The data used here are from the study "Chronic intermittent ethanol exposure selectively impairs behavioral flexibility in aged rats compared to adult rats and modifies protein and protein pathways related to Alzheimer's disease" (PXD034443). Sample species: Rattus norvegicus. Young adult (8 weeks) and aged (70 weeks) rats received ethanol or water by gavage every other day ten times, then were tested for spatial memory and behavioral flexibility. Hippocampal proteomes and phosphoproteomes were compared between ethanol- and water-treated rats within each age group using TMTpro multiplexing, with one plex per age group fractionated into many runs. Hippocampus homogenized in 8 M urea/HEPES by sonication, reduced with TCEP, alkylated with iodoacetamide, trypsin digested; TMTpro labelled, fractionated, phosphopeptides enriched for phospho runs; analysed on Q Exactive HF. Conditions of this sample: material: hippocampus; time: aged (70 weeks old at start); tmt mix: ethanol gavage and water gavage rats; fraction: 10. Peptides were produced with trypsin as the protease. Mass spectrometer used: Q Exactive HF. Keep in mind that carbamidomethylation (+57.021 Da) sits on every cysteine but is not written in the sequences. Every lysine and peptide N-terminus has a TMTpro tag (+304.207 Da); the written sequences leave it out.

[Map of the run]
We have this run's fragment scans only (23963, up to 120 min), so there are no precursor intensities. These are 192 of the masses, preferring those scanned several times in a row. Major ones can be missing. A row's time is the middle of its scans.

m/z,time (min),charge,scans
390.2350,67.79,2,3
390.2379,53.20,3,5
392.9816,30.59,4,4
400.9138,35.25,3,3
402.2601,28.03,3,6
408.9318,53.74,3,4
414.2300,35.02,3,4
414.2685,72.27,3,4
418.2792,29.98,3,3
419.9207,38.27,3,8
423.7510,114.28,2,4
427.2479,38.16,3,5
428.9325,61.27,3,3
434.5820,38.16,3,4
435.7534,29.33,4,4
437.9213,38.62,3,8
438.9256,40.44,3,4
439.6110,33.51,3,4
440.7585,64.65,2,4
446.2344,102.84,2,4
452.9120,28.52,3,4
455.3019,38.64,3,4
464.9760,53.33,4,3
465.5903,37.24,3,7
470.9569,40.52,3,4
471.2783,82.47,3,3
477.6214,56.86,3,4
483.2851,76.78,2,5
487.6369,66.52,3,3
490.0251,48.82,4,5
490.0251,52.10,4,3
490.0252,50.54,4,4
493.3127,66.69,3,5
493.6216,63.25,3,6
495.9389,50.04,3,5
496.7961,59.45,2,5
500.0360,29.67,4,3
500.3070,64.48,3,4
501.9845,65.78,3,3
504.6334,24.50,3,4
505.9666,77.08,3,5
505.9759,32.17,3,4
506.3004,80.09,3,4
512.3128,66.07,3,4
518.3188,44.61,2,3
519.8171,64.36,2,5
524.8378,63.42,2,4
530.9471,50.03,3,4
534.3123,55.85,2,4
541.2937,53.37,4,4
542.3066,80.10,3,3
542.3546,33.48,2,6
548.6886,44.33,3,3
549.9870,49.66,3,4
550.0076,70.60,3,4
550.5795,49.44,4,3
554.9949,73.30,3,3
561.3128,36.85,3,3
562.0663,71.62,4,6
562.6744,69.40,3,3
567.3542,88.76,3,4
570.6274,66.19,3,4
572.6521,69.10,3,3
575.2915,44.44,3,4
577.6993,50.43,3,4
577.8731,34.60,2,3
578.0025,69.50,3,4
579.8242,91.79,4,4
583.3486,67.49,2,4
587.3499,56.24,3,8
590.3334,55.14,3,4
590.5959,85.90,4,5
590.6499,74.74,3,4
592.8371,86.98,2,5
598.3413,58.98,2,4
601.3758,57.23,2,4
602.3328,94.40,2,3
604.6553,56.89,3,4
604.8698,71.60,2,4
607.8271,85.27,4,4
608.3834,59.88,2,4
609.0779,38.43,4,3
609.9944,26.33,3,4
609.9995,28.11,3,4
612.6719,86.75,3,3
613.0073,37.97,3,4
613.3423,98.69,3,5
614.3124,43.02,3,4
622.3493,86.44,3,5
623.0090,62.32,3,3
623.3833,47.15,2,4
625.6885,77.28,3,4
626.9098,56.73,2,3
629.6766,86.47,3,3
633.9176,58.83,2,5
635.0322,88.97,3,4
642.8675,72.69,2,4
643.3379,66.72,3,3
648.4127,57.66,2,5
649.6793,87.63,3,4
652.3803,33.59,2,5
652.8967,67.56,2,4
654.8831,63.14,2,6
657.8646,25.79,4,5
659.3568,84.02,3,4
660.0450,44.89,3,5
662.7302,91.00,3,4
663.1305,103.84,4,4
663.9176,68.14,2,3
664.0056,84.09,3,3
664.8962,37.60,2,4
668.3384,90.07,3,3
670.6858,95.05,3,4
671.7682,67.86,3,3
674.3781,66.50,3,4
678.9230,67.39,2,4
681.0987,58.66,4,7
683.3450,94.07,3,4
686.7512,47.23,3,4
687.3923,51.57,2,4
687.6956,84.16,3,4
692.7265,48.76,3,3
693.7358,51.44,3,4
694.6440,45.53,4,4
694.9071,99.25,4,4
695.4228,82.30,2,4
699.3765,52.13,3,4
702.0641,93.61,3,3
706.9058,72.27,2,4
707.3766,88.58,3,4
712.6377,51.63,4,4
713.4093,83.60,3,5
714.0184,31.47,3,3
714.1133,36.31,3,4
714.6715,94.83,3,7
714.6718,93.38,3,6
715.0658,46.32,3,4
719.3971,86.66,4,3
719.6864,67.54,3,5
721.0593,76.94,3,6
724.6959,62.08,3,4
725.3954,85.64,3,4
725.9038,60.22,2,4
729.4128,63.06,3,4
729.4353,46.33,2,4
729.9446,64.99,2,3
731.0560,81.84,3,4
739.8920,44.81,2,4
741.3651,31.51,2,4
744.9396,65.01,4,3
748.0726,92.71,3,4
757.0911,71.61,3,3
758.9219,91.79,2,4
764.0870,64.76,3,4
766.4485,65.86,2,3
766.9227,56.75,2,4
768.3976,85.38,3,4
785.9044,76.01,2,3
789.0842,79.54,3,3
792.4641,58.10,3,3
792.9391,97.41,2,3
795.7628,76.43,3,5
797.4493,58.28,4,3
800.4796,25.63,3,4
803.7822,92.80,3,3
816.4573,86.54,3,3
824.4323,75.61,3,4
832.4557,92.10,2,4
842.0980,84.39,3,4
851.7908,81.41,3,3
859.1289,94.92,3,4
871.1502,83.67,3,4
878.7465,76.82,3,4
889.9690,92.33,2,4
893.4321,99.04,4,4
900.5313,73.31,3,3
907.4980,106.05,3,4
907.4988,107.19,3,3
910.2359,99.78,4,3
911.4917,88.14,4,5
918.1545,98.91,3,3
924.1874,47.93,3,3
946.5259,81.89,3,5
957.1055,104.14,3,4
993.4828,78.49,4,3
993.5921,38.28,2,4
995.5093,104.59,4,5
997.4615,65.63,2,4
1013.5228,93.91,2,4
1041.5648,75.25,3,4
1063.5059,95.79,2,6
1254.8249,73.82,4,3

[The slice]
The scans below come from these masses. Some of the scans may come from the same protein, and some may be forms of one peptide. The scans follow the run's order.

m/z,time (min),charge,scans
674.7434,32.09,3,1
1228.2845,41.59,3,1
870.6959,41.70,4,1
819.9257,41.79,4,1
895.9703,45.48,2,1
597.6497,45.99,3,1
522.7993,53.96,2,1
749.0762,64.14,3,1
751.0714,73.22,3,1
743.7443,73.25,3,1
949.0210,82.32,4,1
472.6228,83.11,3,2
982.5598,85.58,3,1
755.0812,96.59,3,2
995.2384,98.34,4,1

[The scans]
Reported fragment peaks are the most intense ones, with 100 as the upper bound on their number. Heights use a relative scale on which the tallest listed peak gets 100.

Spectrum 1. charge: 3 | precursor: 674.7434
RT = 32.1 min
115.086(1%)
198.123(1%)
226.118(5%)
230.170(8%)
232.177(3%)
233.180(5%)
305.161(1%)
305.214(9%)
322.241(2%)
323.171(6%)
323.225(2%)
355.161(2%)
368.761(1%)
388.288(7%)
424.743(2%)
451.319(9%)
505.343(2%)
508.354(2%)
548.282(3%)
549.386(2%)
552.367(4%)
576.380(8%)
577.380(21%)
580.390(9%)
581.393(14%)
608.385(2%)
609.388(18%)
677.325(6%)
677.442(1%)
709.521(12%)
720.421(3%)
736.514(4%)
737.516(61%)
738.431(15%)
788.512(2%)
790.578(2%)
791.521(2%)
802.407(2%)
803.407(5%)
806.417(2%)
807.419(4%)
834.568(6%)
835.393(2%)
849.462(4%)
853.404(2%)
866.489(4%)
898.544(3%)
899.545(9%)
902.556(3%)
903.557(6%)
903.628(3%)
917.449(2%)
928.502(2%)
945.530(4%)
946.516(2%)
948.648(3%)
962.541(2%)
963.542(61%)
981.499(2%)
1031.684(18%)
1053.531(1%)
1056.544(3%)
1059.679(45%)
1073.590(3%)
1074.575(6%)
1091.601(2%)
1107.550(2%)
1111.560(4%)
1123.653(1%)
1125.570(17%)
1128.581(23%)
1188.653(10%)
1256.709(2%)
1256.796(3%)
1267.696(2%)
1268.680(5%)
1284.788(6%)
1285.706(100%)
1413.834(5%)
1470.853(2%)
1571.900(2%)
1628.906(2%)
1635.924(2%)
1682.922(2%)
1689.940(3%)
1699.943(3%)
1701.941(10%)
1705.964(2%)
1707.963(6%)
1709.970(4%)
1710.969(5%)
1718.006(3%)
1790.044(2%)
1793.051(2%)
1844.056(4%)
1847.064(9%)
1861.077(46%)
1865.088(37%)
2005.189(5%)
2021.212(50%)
Possible peptides:
1. KPPQPQEGTK	almost certain, 99%
Protein: Testis expressed 2 (Tex2, G3V9L1)
Peaks accounted for:
mz,ion
198.12,int. PQ-CO
226.12,int. PQ
305.21,intact tag
323.17,int. PPQ
355.16,int. PQE
424.74,y5-H2O++
451.32,y1
548.28,int. PPQPQ
552.37,y2
609.39,y3
677.33,int. PPQPQE
709.52,a1
720.42,y4-H2O
737.52,b1
738.43,y4
834.57,b2
849.46,y5-NH3
866.49,y5
903.63,a3
945.53,y6-H2O
946.52,y6-NH3
963.54,y6
1031.68,a4
1059.68,b4
1073.59,y7-H2O
1074.58,y7-NH3
1091.60,y7
1188.65,y8
1256.80,a6
1267.70,y9-H2O
1268.68,y9-NH3
1284.79,b6
1285.71,y9
1413.83,b7
1470.85,b8
1571.90,b9

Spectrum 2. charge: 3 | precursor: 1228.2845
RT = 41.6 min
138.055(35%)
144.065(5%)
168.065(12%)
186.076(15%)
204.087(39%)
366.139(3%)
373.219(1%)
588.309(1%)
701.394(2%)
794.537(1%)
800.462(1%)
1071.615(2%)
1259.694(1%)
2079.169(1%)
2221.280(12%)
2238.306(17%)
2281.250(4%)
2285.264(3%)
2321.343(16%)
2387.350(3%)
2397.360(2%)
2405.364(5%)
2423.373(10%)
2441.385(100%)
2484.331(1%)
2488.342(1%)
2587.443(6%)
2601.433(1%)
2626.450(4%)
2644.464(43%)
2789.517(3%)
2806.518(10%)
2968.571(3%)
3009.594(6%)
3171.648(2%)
Possible peptides:
1. GKAN[Glycan:HexNAc4Hex3Fuc1]STGTLVITNPTR	highly likely, 90%
Protein: Contactin-1 (Cntn1, Q63198)
Peaks accounted for:
mz,ion
138.06,ox HexNAc fragment
144.07,ox HexNAc fragment
168.07,ox HexNAc-2H2O
186.08,ox HexNAc-H2O
204.09,ox HexNAc
366.14,ox HexHexNAc
373.22,y3
588.31,y5
701.39,y6
794.54,b2
800.46,y7
1071.62,y10
1259.69,y12
2238.31,Y0
2441.39,Y1
2587.44,Y1+Fuc
2644.46,Y2
2806.52,Y3
2968.57,Y4

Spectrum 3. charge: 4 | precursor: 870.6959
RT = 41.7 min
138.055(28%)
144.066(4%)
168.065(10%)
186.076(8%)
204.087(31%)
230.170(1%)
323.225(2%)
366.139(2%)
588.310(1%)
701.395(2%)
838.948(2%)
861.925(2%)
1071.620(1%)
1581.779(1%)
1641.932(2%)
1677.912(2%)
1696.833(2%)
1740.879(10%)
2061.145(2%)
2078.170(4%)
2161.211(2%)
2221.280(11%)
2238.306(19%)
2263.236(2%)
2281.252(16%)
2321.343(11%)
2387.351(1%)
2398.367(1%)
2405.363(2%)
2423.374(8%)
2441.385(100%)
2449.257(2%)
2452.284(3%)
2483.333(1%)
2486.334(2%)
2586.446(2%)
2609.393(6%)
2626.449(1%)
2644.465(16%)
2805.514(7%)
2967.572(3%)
Possible peptides:
1. GKANSTGTLVITNPTR plus an N-glycan near 1241 Da; its composition is open	highly likely, 90%
Protein: Contactin-1 (Cntn1, Q63198)
Peaks accounted for:
mz,ion
138.06,ox HexNAc fragment
144.07,ox HexNAc fragment
168.07,ox HexNAc-2H2O
186.08,ox HexNAc-H2O
204.09,ox HexNAc
366.14,ox HexHexNAc
588.31,y5
701.40,y6
1071.62,y10
2238.31,Y0
2441.39,Y1
2644.47,Y2

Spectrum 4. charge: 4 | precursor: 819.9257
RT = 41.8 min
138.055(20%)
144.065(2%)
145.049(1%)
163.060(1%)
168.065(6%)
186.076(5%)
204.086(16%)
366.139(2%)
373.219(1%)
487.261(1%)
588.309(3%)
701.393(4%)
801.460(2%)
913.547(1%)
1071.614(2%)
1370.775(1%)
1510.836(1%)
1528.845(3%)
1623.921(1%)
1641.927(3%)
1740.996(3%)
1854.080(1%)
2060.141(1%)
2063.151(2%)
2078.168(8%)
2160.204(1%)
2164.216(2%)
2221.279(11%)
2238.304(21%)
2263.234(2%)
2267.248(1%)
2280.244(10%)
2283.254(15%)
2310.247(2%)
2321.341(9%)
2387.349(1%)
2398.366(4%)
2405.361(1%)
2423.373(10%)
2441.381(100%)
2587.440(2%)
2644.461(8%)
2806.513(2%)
Possible peptides:
1. GKAN[Glycan:HexNAc2Hex3Fuc1]STGTLVITNPTR	highly likely, 90%
Protein: Contactin-1 (Cntn1, Q63198)
Peaks accounted for:
mz,ion
138.06,ox HexNAc fragment
144.07,ox HexNAc fragment
168.07,ox HexNAc-2H2O
186.08,ox HexNAc-H2O
204.09,ox HexNAc
366.14,ox HexHexNAc
373.22,y3
487.26,y4
588.31,y5
701.39,y6
913.55,y8
1071.61,y10
2238.30,Y0
2441.38,Y1
2587.44,Y1+Fuc
2644.46,Y2
2806.51,Y3

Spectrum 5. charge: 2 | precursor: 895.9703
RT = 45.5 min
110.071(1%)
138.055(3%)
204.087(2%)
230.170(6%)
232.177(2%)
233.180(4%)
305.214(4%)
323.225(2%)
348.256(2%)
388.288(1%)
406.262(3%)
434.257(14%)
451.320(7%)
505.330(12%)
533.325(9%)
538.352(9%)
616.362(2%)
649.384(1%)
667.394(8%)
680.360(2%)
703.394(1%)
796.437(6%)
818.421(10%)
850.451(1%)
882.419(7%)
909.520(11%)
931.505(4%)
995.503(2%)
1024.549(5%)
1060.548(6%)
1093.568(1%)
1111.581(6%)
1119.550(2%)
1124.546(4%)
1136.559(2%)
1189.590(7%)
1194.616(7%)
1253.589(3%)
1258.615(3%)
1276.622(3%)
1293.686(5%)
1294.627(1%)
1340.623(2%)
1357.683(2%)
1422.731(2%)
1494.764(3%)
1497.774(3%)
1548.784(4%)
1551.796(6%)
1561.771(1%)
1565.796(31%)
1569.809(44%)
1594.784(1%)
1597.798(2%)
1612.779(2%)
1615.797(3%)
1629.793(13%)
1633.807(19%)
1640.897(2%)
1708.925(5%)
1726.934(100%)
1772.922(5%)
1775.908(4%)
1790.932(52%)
Possible peptides:
1. EVM[Oxidation]SDLEESK	almost certain, 99%
Protein: AMP deaminase 2 (Ampd2, Q02356)
Peaks accounted for:
mz,ion
305.21,intact tag
406.26,a1
434.26,b1
451.32,y1
505.33,a2
533.33,b2
538.35,y2
616.36,b3-CH4SO
649.38,y3-H2O
667.39,y3
680.36,b3
703.39,b4-CH4SO
796.44,y4
818.42,b5-CH4SO
882.42,b5
909.52,y5
931.51,b6-CH4SO
995.50,b6
1024.55,y6
1060.55,b7-CH4SO
1093.57,y7-H2O
1111.58,y7
1124.55,b7
1189.59,b8-CH4SO
1194.62,y8-CH4SO
1253.59,b8
1258.62,y8
1276.62,b9-CH4SO
1293.69,y9-CH4SO
1340.62,b9
1357.68,y9
1790.93,parent

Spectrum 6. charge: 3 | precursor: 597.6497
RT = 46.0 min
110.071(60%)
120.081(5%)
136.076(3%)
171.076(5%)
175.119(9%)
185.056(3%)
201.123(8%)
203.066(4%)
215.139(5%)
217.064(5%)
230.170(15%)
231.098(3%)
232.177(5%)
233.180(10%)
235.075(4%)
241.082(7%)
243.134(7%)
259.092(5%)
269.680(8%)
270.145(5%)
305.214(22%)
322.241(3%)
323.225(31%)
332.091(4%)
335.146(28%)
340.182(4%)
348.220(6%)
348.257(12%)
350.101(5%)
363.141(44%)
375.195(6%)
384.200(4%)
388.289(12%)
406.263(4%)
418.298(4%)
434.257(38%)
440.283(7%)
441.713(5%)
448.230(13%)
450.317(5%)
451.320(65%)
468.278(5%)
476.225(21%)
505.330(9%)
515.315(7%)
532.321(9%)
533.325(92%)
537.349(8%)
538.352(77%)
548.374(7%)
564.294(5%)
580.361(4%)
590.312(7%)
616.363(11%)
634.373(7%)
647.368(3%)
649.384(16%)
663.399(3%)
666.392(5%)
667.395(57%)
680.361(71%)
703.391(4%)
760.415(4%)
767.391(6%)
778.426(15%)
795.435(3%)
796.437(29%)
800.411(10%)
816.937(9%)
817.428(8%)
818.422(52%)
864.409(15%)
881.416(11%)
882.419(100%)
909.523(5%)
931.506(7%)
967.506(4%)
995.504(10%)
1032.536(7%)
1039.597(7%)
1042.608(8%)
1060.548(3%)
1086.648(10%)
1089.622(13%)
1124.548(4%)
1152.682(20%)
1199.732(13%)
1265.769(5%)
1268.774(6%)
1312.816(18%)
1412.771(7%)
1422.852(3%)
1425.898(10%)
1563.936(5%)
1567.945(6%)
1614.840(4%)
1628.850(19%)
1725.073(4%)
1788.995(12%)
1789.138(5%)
The same neutral mass as scan 5, at another charge. The peaks in common include that scan's b5, b6, b7, y1, y2, y3, y4 and y5.
Possible peptides:
1. EVM[Oxidation]SDLEESK	almost certain, 99%
Protein: AMP deaminase 2 (Ampd2, Q02356)
Peaks accounted for:
mz,ion
185.06,int. SD-H2O
203.07,int. SD
215.14,int. LE-CO
217.06,int. M[Oxidation]S-H2O
231.10,int. EE-CO
235.08,int. M[Oxidation]S
241.08,int. EE-H2O
243.13,int. LE
259.09,int. EE
269.68,y2++
305.21,intact tag
332.09,int. M[Oxidation]SD-H2O
350.10,int. M[Oxidation]SD
406.26,a1
434.26,b1
451.32,y1
505.33,a2
515.32,b2-H2O
533.33,b2
538.35,y2
616.36,b3-CH4SO
649.38,y3-H2O
667.40,y3
680.36,b3
703.39,b4-CH4SO
767.39,b4
778.43,y4-H2O
796.44,y4
818.42,b5-CH4SO
864.41,b5-H2O
882.42,b5
909.52,y5
931.51,b6-CH4SO
967.51,a6
995.50,b6
1060.55,b7-CH4SO
1124.55,b7

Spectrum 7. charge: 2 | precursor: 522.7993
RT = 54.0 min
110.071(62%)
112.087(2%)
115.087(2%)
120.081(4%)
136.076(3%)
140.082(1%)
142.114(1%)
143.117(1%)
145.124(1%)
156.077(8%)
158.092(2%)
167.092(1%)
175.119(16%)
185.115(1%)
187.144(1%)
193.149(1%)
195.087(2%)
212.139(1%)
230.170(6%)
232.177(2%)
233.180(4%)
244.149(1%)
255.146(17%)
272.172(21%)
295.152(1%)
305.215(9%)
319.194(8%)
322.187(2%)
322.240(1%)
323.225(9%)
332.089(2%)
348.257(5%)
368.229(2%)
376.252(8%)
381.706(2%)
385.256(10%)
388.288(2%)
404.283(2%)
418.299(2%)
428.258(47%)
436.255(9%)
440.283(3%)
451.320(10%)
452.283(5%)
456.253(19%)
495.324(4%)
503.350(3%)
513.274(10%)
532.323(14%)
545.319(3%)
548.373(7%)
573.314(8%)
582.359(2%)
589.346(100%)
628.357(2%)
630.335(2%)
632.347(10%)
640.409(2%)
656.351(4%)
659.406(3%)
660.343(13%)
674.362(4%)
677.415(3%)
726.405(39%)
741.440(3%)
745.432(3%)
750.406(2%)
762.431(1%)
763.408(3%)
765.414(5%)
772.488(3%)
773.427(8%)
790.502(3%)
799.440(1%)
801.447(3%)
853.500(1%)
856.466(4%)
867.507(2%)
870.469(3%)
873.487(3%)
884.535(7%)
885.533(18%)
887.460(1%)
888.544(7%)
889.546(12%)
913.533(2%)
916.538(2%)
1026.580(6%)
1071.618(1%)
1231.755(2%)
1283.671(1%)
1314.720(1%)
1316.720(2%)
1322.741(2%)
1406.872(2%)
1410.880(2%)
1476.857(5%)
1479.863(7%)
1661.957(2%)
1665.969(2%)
Possible peptides: none found

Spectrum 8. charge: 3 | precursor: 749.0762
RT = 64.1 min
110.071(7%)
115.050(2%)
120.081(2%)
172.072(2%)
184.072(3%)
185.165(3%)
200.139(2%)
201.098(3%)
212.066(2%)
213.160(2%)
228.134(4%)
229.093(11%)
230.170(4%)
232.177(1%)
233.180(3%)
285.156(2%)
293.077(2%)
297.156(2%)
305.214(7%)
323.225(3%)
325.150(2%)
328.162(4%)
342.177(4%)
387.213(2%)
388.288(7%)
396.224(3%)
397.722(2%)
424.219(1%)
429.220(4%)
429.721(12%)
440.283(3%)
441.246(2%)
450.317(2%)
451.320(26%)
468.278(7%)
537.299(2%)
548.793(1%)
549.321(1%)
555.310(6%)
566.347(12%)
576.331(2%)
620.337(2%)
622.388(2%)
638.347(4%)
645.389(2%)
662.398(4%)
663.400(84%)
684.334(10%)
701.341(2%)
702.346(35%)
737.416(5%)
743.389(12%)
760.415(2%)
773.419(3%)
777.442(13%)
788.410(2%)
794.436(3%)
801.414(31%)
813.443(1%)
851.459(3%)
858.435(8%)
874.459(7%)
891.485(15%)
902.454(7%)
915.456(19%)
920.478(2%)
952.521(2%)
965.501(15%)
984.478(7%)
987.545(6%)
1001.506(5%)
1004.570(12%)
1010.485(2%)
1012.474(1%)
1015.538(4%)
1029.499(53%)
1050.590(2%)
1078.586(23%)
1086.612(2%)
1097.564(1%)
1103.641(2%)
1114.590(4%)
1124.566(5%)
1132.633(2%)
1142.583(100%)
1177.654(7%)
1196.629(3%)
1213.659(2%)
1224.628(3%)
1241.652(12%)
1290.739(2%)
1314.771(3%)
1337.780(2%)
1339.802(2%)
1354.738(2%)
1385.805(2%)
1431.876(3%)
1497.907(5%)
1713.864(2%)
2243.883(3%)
Possible peptides:
1. YSM[Oxidation]VGGNLVINNPDK	almost certain, 99%
Protein: Contactin-1 (Cntn1, Q63198)
Peaks accounted for:
mz,ion
115.05,int. GG
172.07,int. GN
185.17,int. LV-CO
200.14,int. NL-CO
201.10,int. NN-CO
213.16,int. LV
228.13,int. NL
229.09,int. NN
285.16,int. GNL
305.21,intact tag
328.16,int. VGGN
342.18,int. INN
440.28,a1
441.25,int. VINN
451.32,y1
468.28,b1
537.30,b2-H2O
549.32,y2-NH3
555.31,b2
566.35,y2
638.35,b3-CH4SO
645.39,y3-H2O
663.40,y3
684.33,b3-H2O
702.35,b3
737.42,b4-CH4SO
760.42,y4-NH3
773.42,a4
777.44,y4
794.44,b5-CH4SO
801.41,b4
851.46,b6-CH4SO
858.44,b5
874.46,y5-NH3
891.49,y5
915.46,b6
965.50,b7-CH4SO
987.55,y6-NH3
1001.51,a7
1004.57,y6
1012.47,b7-NH3
1029.50,b7
1078.59,b8-CH4SO
1086.61,y7-NH3
1103.64,y7
1114.59,a8
1124.57,b8-H2O
1142.58,b8
1177.65,b9-CH4SO
1213.66,a9
1224.63,b9-NH3
1241.65,b9
1290.74,b10-CH4SO
1354.74,b10

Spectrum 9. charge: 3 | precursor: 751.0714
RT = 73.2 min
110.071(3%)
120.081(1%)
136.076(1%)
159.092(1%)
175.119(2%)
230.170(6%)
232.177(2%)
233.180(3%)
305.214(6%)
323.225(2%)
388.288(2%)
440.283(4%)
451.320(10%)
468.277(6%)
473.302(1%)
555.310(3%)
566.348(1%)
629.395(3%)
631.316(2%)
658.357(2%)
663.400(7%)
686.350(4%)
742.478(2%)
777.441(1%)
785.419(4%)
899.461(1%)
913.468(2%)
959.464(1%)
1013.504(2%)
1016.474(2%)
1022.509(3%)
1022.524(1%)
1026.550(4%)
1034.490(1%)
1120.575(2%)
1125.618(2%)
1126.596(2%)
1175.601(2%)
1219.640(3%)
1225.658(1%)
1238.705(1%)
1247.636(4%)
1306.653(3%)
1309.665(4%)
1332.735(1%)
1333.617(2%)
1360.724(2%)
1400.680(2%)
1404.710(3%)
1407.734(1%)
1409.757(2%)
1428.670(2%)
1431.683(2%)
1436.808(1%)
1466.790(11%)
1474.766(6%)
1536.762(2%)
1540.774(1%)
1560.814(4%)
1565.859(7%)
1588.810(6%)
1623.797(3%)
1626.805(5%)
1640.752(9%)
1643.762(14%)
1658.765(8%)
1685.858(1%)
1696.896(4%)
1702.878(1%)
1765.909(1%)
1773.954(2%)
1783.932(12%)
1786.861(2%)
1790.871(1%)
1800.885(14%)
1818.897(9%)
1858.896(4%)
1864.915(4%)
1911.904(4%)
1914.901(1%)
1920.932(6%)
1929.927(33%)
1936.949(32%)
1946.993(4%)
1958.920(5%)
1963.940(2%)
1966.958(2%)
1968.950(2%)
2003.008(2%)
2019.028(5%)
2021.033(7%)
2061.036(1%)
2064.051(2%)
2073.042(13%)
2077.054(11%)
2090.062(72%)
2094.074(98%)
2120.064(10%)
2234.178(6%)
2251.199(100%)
Possible peptides: none found

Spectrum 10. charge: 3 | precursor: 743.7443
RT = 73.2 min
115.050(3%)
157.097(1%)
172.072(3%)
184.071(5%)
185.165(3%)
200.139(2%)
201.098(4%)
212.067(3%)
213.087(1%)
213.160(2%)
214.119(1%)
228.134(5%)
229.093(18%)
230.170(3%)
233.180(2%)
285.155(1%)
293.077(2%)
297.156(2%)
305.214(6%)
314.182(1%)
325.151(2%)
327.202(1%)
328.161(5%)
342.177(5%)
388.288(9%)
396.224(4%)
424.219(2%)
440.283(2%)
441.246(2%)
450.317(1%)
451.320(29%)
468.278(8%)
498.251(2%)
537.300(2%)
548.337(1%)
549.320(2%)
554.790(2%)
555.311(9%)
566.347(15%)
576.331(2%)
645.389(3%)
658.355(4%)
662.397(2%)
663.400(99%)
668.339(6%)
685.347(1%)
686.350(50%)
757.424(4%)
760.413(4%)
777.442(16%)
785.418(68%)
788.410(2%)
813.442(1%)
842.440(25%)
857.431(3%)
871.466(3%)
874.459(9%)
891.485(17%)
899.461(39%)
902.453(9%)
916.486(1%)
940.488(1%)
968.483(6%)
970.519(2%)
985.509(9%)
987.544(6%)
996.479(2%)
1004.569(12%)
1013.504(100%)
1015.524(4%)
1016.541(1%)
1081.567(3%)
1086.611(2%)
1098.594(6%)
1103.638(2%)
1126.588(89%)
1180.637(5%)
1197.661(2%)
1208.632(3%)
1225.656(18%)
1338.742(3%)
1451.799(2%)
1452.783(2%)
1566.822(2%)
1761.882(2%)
Compared with scan 8, the neutral mass is about 16.00 Da lighter. The peaks in common include that scan's b2, y1, y2, y3, y4, y5, y6 and y7. Shifted by that mass: that scan's b3 to 686.35, b4 to 785.42, b5 to 842.44, b6 to 899.46, b7 to 1013.50.
Possible peptides:
1. YSMVGGNLVINNPDK	almost certain, 99%
Protein: Contactin-1 (Cntn1, Q63198)
Peaks accounted for:
mz,ion
115.05,int. GG
157.10,int. VG
172.07,int. GN
185.17,int. LV-CO
200.14,int. NL-CO
201.10,int. NN-CO
213.09,int. PD
213.16,int. LV
214.12,int. VGG
228.13,int. NL
229.09,int. NN
285.16,int. GNL
305.21,intact tag
327.20,int. NLV
328.16,int. VGGN
342.18,int. INN
440.28,a1
441.25,int. VINN
451.32,y1
468.28,b1
537.30,b2-H2O
548.34,y2-H2O
549.32,y2-NH3
555.31,b2
566.35,y2
645.39,y3-H2O
658.36,a3
663.40,y3
668.34,b3-H2O
686.35,b3
757.42,a4
760.41,y4-NH3
777.44,y4
785.42,b4
842.44,b5
871.47,a6
874.46,y5-NH3
891.49,y5
899.46,b6
985.51,a7
987.54,y6-NH3
996.48,b7-NH3
1004.57,y6
1013.50,b7
1086.61,y7-NH3
1098.59,a8
1103.64,y7
1126.59,b8
1197.66,a9
1208.63,b9-NH3
1225.66,b9
1338.74,b10
1452.78,b11
1566.82,b12
1761.88,b14-NH3

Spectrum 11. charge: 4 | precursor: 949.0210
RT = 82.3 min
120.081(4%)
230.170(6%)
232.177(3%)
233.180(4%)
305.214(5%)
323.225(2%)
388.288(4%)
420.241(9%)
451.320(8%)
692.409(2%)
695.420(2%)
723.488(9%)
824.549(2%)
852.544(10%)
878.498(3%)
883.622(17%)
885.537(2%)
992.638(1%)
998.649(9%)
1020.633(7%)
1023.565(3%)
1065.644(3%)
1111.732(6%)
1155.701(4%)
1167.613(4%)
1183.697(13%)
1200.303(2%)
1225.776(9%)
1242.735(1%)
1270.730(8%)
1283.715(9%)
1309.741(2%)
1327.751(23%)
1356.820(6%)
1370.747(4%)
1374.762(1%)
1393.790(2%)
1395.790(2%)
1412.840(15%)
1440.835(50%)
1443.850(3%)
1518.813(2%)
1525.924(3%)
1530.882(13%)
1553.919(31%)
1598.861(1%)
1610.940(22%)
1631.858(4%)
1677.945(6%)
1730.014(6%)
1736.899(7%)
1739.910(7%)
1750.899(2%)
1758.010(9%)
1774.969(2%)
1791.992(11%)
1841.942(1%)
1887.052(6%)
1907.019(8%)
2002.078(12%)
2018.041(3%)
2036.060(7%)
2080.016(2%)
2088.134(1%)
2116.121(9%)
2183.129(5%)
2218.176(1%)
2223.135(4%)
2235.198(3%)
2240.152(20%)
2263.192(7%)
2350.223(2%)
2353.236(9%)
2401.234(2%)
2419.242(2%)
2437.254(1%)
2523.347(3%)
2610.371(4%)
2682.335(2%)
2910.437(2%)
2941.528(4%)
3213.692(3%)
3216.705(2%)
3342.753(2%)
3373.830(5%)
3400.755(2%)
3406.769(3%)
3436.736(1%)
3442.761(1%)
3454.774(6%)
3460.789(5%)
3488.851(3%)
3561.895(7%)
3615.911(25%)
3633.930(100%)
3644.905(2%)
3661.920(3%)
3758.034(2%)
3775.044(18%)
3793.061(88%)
Possible peptides:
1. DKPAYSGLLGFEDNFSSMNLDKK	almost certain, 99%
Protein: Inositol polyphosphate 5-phosphatase OCRL (Ocrl, D3ZGS3)
Peaks accounted for:
mz,ion
120.08,immonium F
305.21,intact tag
420.24,b1
451.32,y1
824.55,a2
852.54,b2
883.62,y2
992.64,a4
998.65,y3
1020.63,b4
1111.73,y4
1155.70,a5
1183.70,b5
1225.78,y5
1242.74,a6
1270.73,b6
1309.74,b7-H2O
1327.75,b7
1356.82,y6
1412.84,a8
1440.84,b8
1443.85,y7
1525.92,a9
1530.88,y8
1553.92,b9
1610.94,b10
1677.95,y9
1730.01,a11
1758.01,b11
1774.97,y10-NH3
1791.99,y10
1887.05,b12
1907.02,y11
2002.08,b13
2018.04,y12-H2O
2036.06,y12
2088.13,a14
2116.12,b14
2183.13,y13
2223.14,y14-NH3
2235.20,a15
2240.15,y14
2263.19,b15
2350.22,b16
2353.24,y15
2419.24,b17-H2O
2437.25,b17
2523.35,y17
2610.37,y18
2682.34,b19
2910.44,b21
2941.53,y21
3342.75,b22
3373.83,y22
3793.06,parent

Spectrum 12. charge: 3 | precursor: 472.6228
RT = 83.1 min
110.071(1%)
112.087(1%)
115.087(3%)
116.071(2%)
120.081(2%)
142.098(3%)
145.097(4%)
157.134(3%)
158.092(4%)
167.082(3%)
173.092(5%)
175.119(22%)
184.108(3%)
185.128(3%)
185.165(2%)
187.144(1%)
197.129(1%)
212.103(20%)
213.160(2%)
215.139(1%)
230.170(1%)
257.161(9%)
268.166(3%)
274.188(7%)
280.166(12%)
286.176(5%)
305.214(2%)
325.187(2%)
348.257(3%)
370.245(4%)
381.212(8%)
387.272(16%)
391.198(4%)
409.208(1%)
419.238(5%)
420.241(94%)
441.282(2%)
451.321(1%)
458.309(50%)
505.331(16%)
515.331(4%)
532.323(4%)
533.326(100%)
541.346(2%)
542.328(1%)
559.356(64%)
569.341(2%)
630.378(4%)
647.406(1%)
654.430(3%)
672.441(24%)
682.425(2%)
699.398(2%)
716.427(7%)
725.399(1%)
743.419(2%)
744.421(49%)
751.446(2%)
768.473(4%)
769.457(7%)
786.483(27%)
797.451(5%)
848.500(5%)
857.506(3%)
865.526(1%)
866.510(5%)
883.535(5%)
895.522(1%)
Possible peptides:
1. DIPNLTALVR	almost certain, 99%
Protein: Leucine-rich repeat-containing protein 4B (Lrrc4b, P0CC10)
Peaks accounted for:
mz,ion
112.09,immonium R-NH3
145.10,int. TA-CO
157.13,int. AL-CO
158.09,y1-NH3
173.09,int. TA
175.12,y1
184.11,int. PN-CO
185.13,int. AL
185.17,int. LV-CO
187.14,int. LT-CO
197.13,int. LT-H2O
212.10,int. PN
213.16,int. LV
215.14,int. LT
257.16,y2-NH3
268.17,int. LTA-H2O
274.19,y2
286.18,int. LTA
305.21,intact tag
325.19,int. IPN
370.25,y3-NH3
387.27,y3
420.24,b1
441.28,y4-NH3
458.31,y4
505.33,a2
533.33,b2
541.35,y5-H2O
542.33,y5-NH3
559.36,y5
630.38,b3
654.43,y6-H2O
672.44,y6
716.43,a4
744.42,b4
768.47,y7-H2O
769.46,y7-NH3
786.48,y7
857.51,b5
865.53,y8-H2O
866.51,y8-NH3
883.54,y8

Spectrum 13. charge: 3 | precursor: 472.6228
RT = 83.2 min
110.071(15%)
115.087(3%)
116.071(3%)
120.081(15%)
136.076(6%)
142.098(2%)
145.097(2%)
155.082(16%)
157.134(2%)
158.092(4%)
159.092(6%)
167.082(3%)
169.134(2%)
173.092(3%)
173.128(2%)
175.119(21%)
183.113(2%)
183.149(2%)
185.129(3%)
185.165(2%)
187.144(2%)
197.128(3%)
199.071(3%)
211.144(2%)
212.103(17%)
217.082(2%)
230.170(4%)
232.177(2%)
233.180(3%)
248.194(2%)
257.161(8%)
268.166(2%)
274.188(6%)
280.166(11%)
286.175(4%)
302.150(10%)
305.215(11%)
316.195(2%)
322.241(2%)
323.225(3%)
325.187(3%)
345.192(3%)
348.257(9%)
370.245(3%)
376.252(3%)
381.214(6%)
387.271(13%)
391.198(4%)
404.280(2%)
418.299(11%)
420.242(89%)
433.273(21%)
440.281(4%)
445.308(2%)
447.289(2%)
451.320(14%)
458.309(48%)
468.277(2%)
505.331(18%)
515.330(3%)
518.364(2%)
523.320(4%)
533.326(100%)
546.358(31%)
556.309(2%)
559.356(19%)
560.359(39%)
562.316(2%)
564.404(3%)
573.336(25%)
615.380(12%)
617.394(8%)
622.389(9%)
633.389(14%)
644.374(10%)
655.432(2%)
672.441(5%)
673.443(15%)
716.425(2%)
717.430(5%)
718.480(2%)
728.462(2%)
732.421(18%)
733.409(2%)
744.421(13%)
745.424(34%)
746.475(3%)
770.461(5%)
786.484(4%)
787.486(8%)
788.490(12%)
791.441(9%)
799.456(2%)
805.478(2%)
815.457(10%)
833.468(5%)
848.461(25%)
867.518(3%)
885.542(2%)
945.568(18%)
The same precursor as scan 12 and at about the same time. Shared peaks include scan 12's b4, y1, y2, y3, y4, y5, y6 and y7.
Possible peptides:
1. DIPNLTALVR	almost certain, 99%
Protein: Leucine-rich repeat-containing protein 4B (Lrrc4b, P0CC10)
Peaks accounted for:
mz,ion
158.09,y1-NH3
175.12,y1
257.16,y2-NH3
268.17,int. LTA-H2O
274.19,y2
286.18,int. LTA
305.22,intact tag
325.19,int. IPN
370.25,y3-NH3
387.27,y3
420.24,b1
458.31,y4
505.33,a2
533.33,b2
559.36,y5
672.44,y6
716.43,a4
744.42,b4
786.48,y7

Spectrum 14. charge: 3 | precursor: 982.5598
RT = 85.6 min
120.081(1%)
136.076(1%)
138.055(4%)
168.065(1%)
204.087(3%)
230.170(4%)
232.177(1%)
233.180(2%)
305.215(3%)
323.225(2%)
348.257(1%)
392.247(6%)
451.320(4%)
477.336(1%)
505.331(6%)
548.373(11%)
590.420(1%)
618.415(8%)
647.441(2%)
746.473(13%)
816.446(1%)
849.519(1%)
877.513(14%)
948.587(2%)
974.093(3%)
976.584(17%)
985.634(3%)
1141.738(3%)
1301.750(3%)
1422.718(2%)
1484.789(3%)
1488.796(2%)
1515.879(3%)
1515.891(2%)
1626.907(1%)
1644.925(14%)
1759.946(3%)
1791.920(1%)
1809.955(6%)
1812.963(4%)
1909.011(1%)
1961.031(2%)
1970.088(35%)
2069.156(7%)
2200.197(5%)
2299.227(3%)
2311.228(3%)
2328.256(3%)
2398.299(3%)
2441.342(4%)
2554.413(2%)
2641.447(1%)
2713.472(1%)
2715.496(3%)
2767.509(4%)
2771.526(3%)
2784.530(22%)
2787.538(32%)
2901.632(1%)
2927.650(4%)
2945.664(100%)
Possible peptides:
1. SLLQMVPLDEGTSERPLQVPK	almost certain, 99%
Protein: Inositol polyphosphate 5-phosphatase OCRL (Ocrl, D3ZGS3)
Peaks accounted for:
mz,ion
305.22,intact tag
392.25,b1
451.32,y1
477.34,a2
505.33,b2
548.37,y2
590.42,a3
618.42,b3
647.44,y3
746.47,b4
849.52,a5
877.51,b5
948.59,a6
976.58,b6
985.63,y6
1141.74,y7
1301.75,b9
1515.88,y11
1626.91,y12-H2O
1644.93,y12
1759.95,y13
1961.03,b15
1970.09,y15
2069.16,y16
2200.20,y17
2299.23,b18
2311.23,y18-NH3
2328.26,y18
2398.30,b19
2441.34,y19
2554.41,y20
2945.66,parent

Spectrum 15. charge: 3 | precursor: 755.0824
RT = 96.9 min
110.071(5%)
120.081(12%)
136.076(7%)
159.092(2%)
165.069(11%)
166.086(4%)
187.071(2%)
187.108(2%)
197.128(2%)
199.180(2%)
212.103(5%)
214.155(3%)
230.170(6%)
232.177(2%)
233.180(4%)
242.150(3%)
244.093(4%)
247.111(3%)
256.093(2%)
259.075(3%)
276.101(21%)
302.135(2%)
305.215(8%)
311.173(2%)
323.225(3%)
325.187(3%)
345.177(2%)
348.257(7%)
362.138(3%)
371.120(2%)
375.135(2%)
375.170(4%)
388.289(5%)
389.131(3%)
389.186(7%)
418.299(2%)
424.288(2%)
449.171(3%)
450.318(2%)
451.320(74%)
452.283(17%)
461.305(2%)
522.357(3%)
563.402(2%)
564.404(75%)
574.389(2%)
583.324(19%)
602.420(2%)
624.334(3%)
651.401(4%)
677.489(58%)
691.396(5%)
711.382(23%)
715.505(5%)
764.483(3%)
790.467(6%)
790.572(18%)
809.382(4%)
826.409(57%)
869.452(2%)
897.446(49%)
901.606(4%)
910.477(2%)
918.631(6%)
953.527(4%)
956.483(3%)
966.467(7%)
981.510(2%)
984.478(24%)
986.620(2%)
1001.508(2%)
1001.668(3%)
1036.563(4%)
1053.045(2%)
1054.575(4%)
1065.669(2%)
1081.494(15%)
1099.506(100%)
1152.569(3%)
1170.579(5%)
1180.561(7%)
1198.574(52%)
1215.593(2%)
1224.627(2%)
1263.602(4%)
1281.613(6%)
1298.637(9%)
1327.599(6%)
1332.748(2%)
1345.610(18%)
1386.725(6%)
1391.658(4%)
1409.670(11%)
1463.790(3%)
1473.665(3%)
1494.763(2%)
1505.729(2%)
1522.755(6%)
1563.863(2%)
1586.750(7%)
Possible peptides:
1. FMQDASDVM[Oxidation]QLLLK	almost certain, 99%
Protein: Importin 5 (Ipo5, A0ABK0LAL4)
Peaks accounted for:
mz,ion
120.08,immonium F
187.07,int. DA
214.16,int. QL-CO
242.15,int. QL
244.09,int. QD
247.11,int. VM[Oxidation]
276.10,int. M[Oxidation]Q
302.14,int. SDV
305.22,intact tag
362.14,int. DVM[Oxidation]
375.14,int. MQD
375.17,int. VM[Oxidation]Q
389.13,int. DASD
389.19,int. M[Oxidation]QL
424.29,a1
449.17,int. SDVM[Oxidation]
451.32,y1
452.28,b1
564.40,y2
583.32,b2
677.49,y3
711.38,b3
790.57,y4
809.38,b4-NH3
826.41,b4
869.45,a5
897.45,b5
901.61,y5-NH3
918.63,y5
956.48,a6
966.47,b6-H2O
984.48,b6
1001.67,y6-CH4SO
1065.67,y6
1081.49,b7-H2O
1099.51,b7
1170.58,a8
1180.56,b8-H2O
1198.57,b8
1281.61,b9-CH4SO
1327.60,b9-H2O
1345.61,b9
1409.67,b10-CH4SO
1473.67,b10
1522.76,b11-CH4SO
1586.75,b11
Looks chimeric with: LSADVYTFNALIEAK/3 at m/z 755.10, with y2 522.36, y3 651.40, b4 691.40, y4 764.48, b5 790.47, b6 953.53, b7 1054.58, b10 1386.73

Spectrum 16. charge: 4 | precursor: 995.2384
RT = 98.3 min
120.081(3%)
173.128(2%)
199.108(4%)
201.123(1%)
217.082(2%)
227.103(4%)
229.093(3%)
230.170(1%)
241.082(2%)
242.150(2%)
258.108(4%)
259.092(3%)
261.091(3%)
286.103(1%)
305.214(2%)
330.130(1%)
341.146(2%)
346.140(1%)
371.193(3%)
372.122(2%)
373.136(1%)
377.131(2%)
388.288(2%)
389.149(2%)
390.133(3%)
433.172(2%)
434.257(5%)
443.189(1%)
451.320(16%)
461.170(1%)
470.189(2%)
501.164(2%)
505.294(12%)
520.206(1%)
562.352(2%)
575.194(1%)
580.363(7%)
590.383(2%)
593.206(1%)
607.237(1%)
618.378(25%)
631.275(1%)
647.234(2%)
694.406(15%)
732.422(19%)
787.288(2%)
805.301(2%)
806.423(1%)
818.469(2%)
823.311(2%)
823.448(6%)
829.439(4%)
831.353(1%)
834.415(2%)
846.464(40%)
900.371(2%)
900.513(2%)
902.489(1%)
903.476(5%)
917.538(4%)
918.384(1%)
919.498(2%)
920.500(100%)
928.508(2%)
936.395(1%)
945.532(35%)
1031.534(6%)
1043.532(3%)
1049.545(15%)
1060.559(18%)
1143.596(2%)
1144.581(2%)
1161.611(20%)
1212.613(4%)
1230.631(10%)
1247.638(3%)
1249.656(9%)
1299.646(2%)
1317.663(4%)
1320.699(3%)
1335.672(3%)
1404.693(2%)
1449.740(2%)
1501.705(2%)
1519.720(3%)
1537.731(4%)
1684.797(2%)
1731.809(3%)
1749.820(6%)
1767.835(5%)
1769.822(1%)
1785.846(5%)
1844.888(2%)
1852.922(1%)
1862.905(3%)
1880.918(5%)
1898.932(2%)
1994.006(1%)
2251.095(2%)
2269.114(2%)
Possible peptides:
1. EAINNVDTSSSDFTILQEMEEASLEPENEK	almost certain, 99%
Protein: Scaffold attachment factor B1 (Safb, O88453)
Peaks accounted for:
mz,ion
120.08,immonium F
173.13,int. SL-CO
199.11,int. EP-CO
201.12,int. SL
217.08,int. DT
227.10,int. EP
229.09,int. NN
241.08,int. EE-H2O
242.15,int. LQ
258.11,int. QE
259.09,int. EE
261.09,int. EM
305.21,intact tag
330.13,int. EEA
341.15,int. PEN
371.19,int. LQE
372.12,int. EME-H2O
373.14,int. ENE
377.13,int. SSSD
389.15,int. QEM
390.13,int. EME
434.26,b1
443.19,int. NNVD
451.32,y1
461.17,int. MEEA
470.19,int. EPEN
505.29,b2
562.35,y2-H2O
580.36,y2
590.38,a3
618.38,b3
694.41,y3
732.42,b4
806.42,y4-NH3
818.47,a5
823.45,y4
829.44,b5-NH3
846.46,b5
902.49,y5-H2O
903.48,y5-NH3
917.54,a6
920.50,y5
928.51,b6-NH3
945.53,b6
1031.53,y6-H2O
1043.53,b7-NH3
1049.55,y6
1060.56,b7
1143.60,b8-H2O
1144.58,b8-NH3
1161.61,b8
1230.63,b9-H2O
1249.66,y8
1317.66,b10-H2O
1320.70,y9
1335.67,b10
1404.69,b11-H2O
1449.74,y10
1519.72,b12-H2O
1537.73,b12
1684.80,b13
1767.84,b14-H2O
1785.85,b14
1880.92,b15-H2O
1898.93,b15
1994.01,b16-H2O
2251.10,b18-H2O
2269.11,b18

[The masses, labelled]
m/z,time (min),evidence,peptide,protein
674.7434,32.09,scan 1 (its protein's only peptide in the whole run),KPPQPQEGTK,Tex2 (rests on one peptide)
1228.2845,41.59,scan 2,GKAN[Glycan:HexNAc4Hex3Fuc1]STGTLVITNPTR,Cntn1
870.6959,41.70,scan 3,GKANSTGTLVITNPTR carrying about 1241 Da of N-glycan of unsettled composition,Cntn1
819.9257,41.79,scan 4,GKAN[Glycan:HexNAc2Hex3Fuc1]STGTLVITNPTR,Cntn1
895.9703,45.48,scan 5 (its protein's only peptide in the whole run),EVM[Oxidation]SDLEESK,Ampd2 (rests on one peptide)
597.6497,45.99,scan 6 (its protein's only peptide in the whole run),EVM[Oxidation]SDLEESK,Ampd2 (rests on one peptide)
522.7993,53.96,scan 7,unassigned,-
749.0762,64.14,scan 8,YSM[Oxidation]VGGNLVINNPDK,Cntn1
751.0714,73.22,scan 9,unassigned,-
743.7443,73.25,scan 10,YSMVGGNLVINNPDK,Cntn1
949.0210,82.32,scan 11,DKPAYSGLLGFEDNFSSMNLDKK,Ocrl
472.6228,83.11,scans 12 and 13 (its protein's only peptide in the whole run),DIPNLTALVR,Lrrc4b (rests on one peptide)
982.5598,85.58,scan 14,SLLQMVPLDEGTSERPLQVPK,Ocrl
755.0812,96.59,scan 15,FMQDASDVM[Oxidation]QLLLK,Ipo5
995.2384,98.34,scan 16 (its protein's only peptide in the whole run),EAINNVDTSSSDFTILQEMEEASLEPENEK,Safb (rests on one peptide)

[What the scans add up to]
- Scans 2, 3, 4, 8 and 10: 2 peptides of Contactin-1 (Cntn1, Q63198). These scans cover residues 91-105 and 491-506 of its 1021 residues.
- Scans 11 and 14: 2 peptides of Inositol polyphosphate 5-phosphatase OCRL (Ocrl, D3ZGS3). These scans cover residues 143-165 and 717-737 of its 902 residues.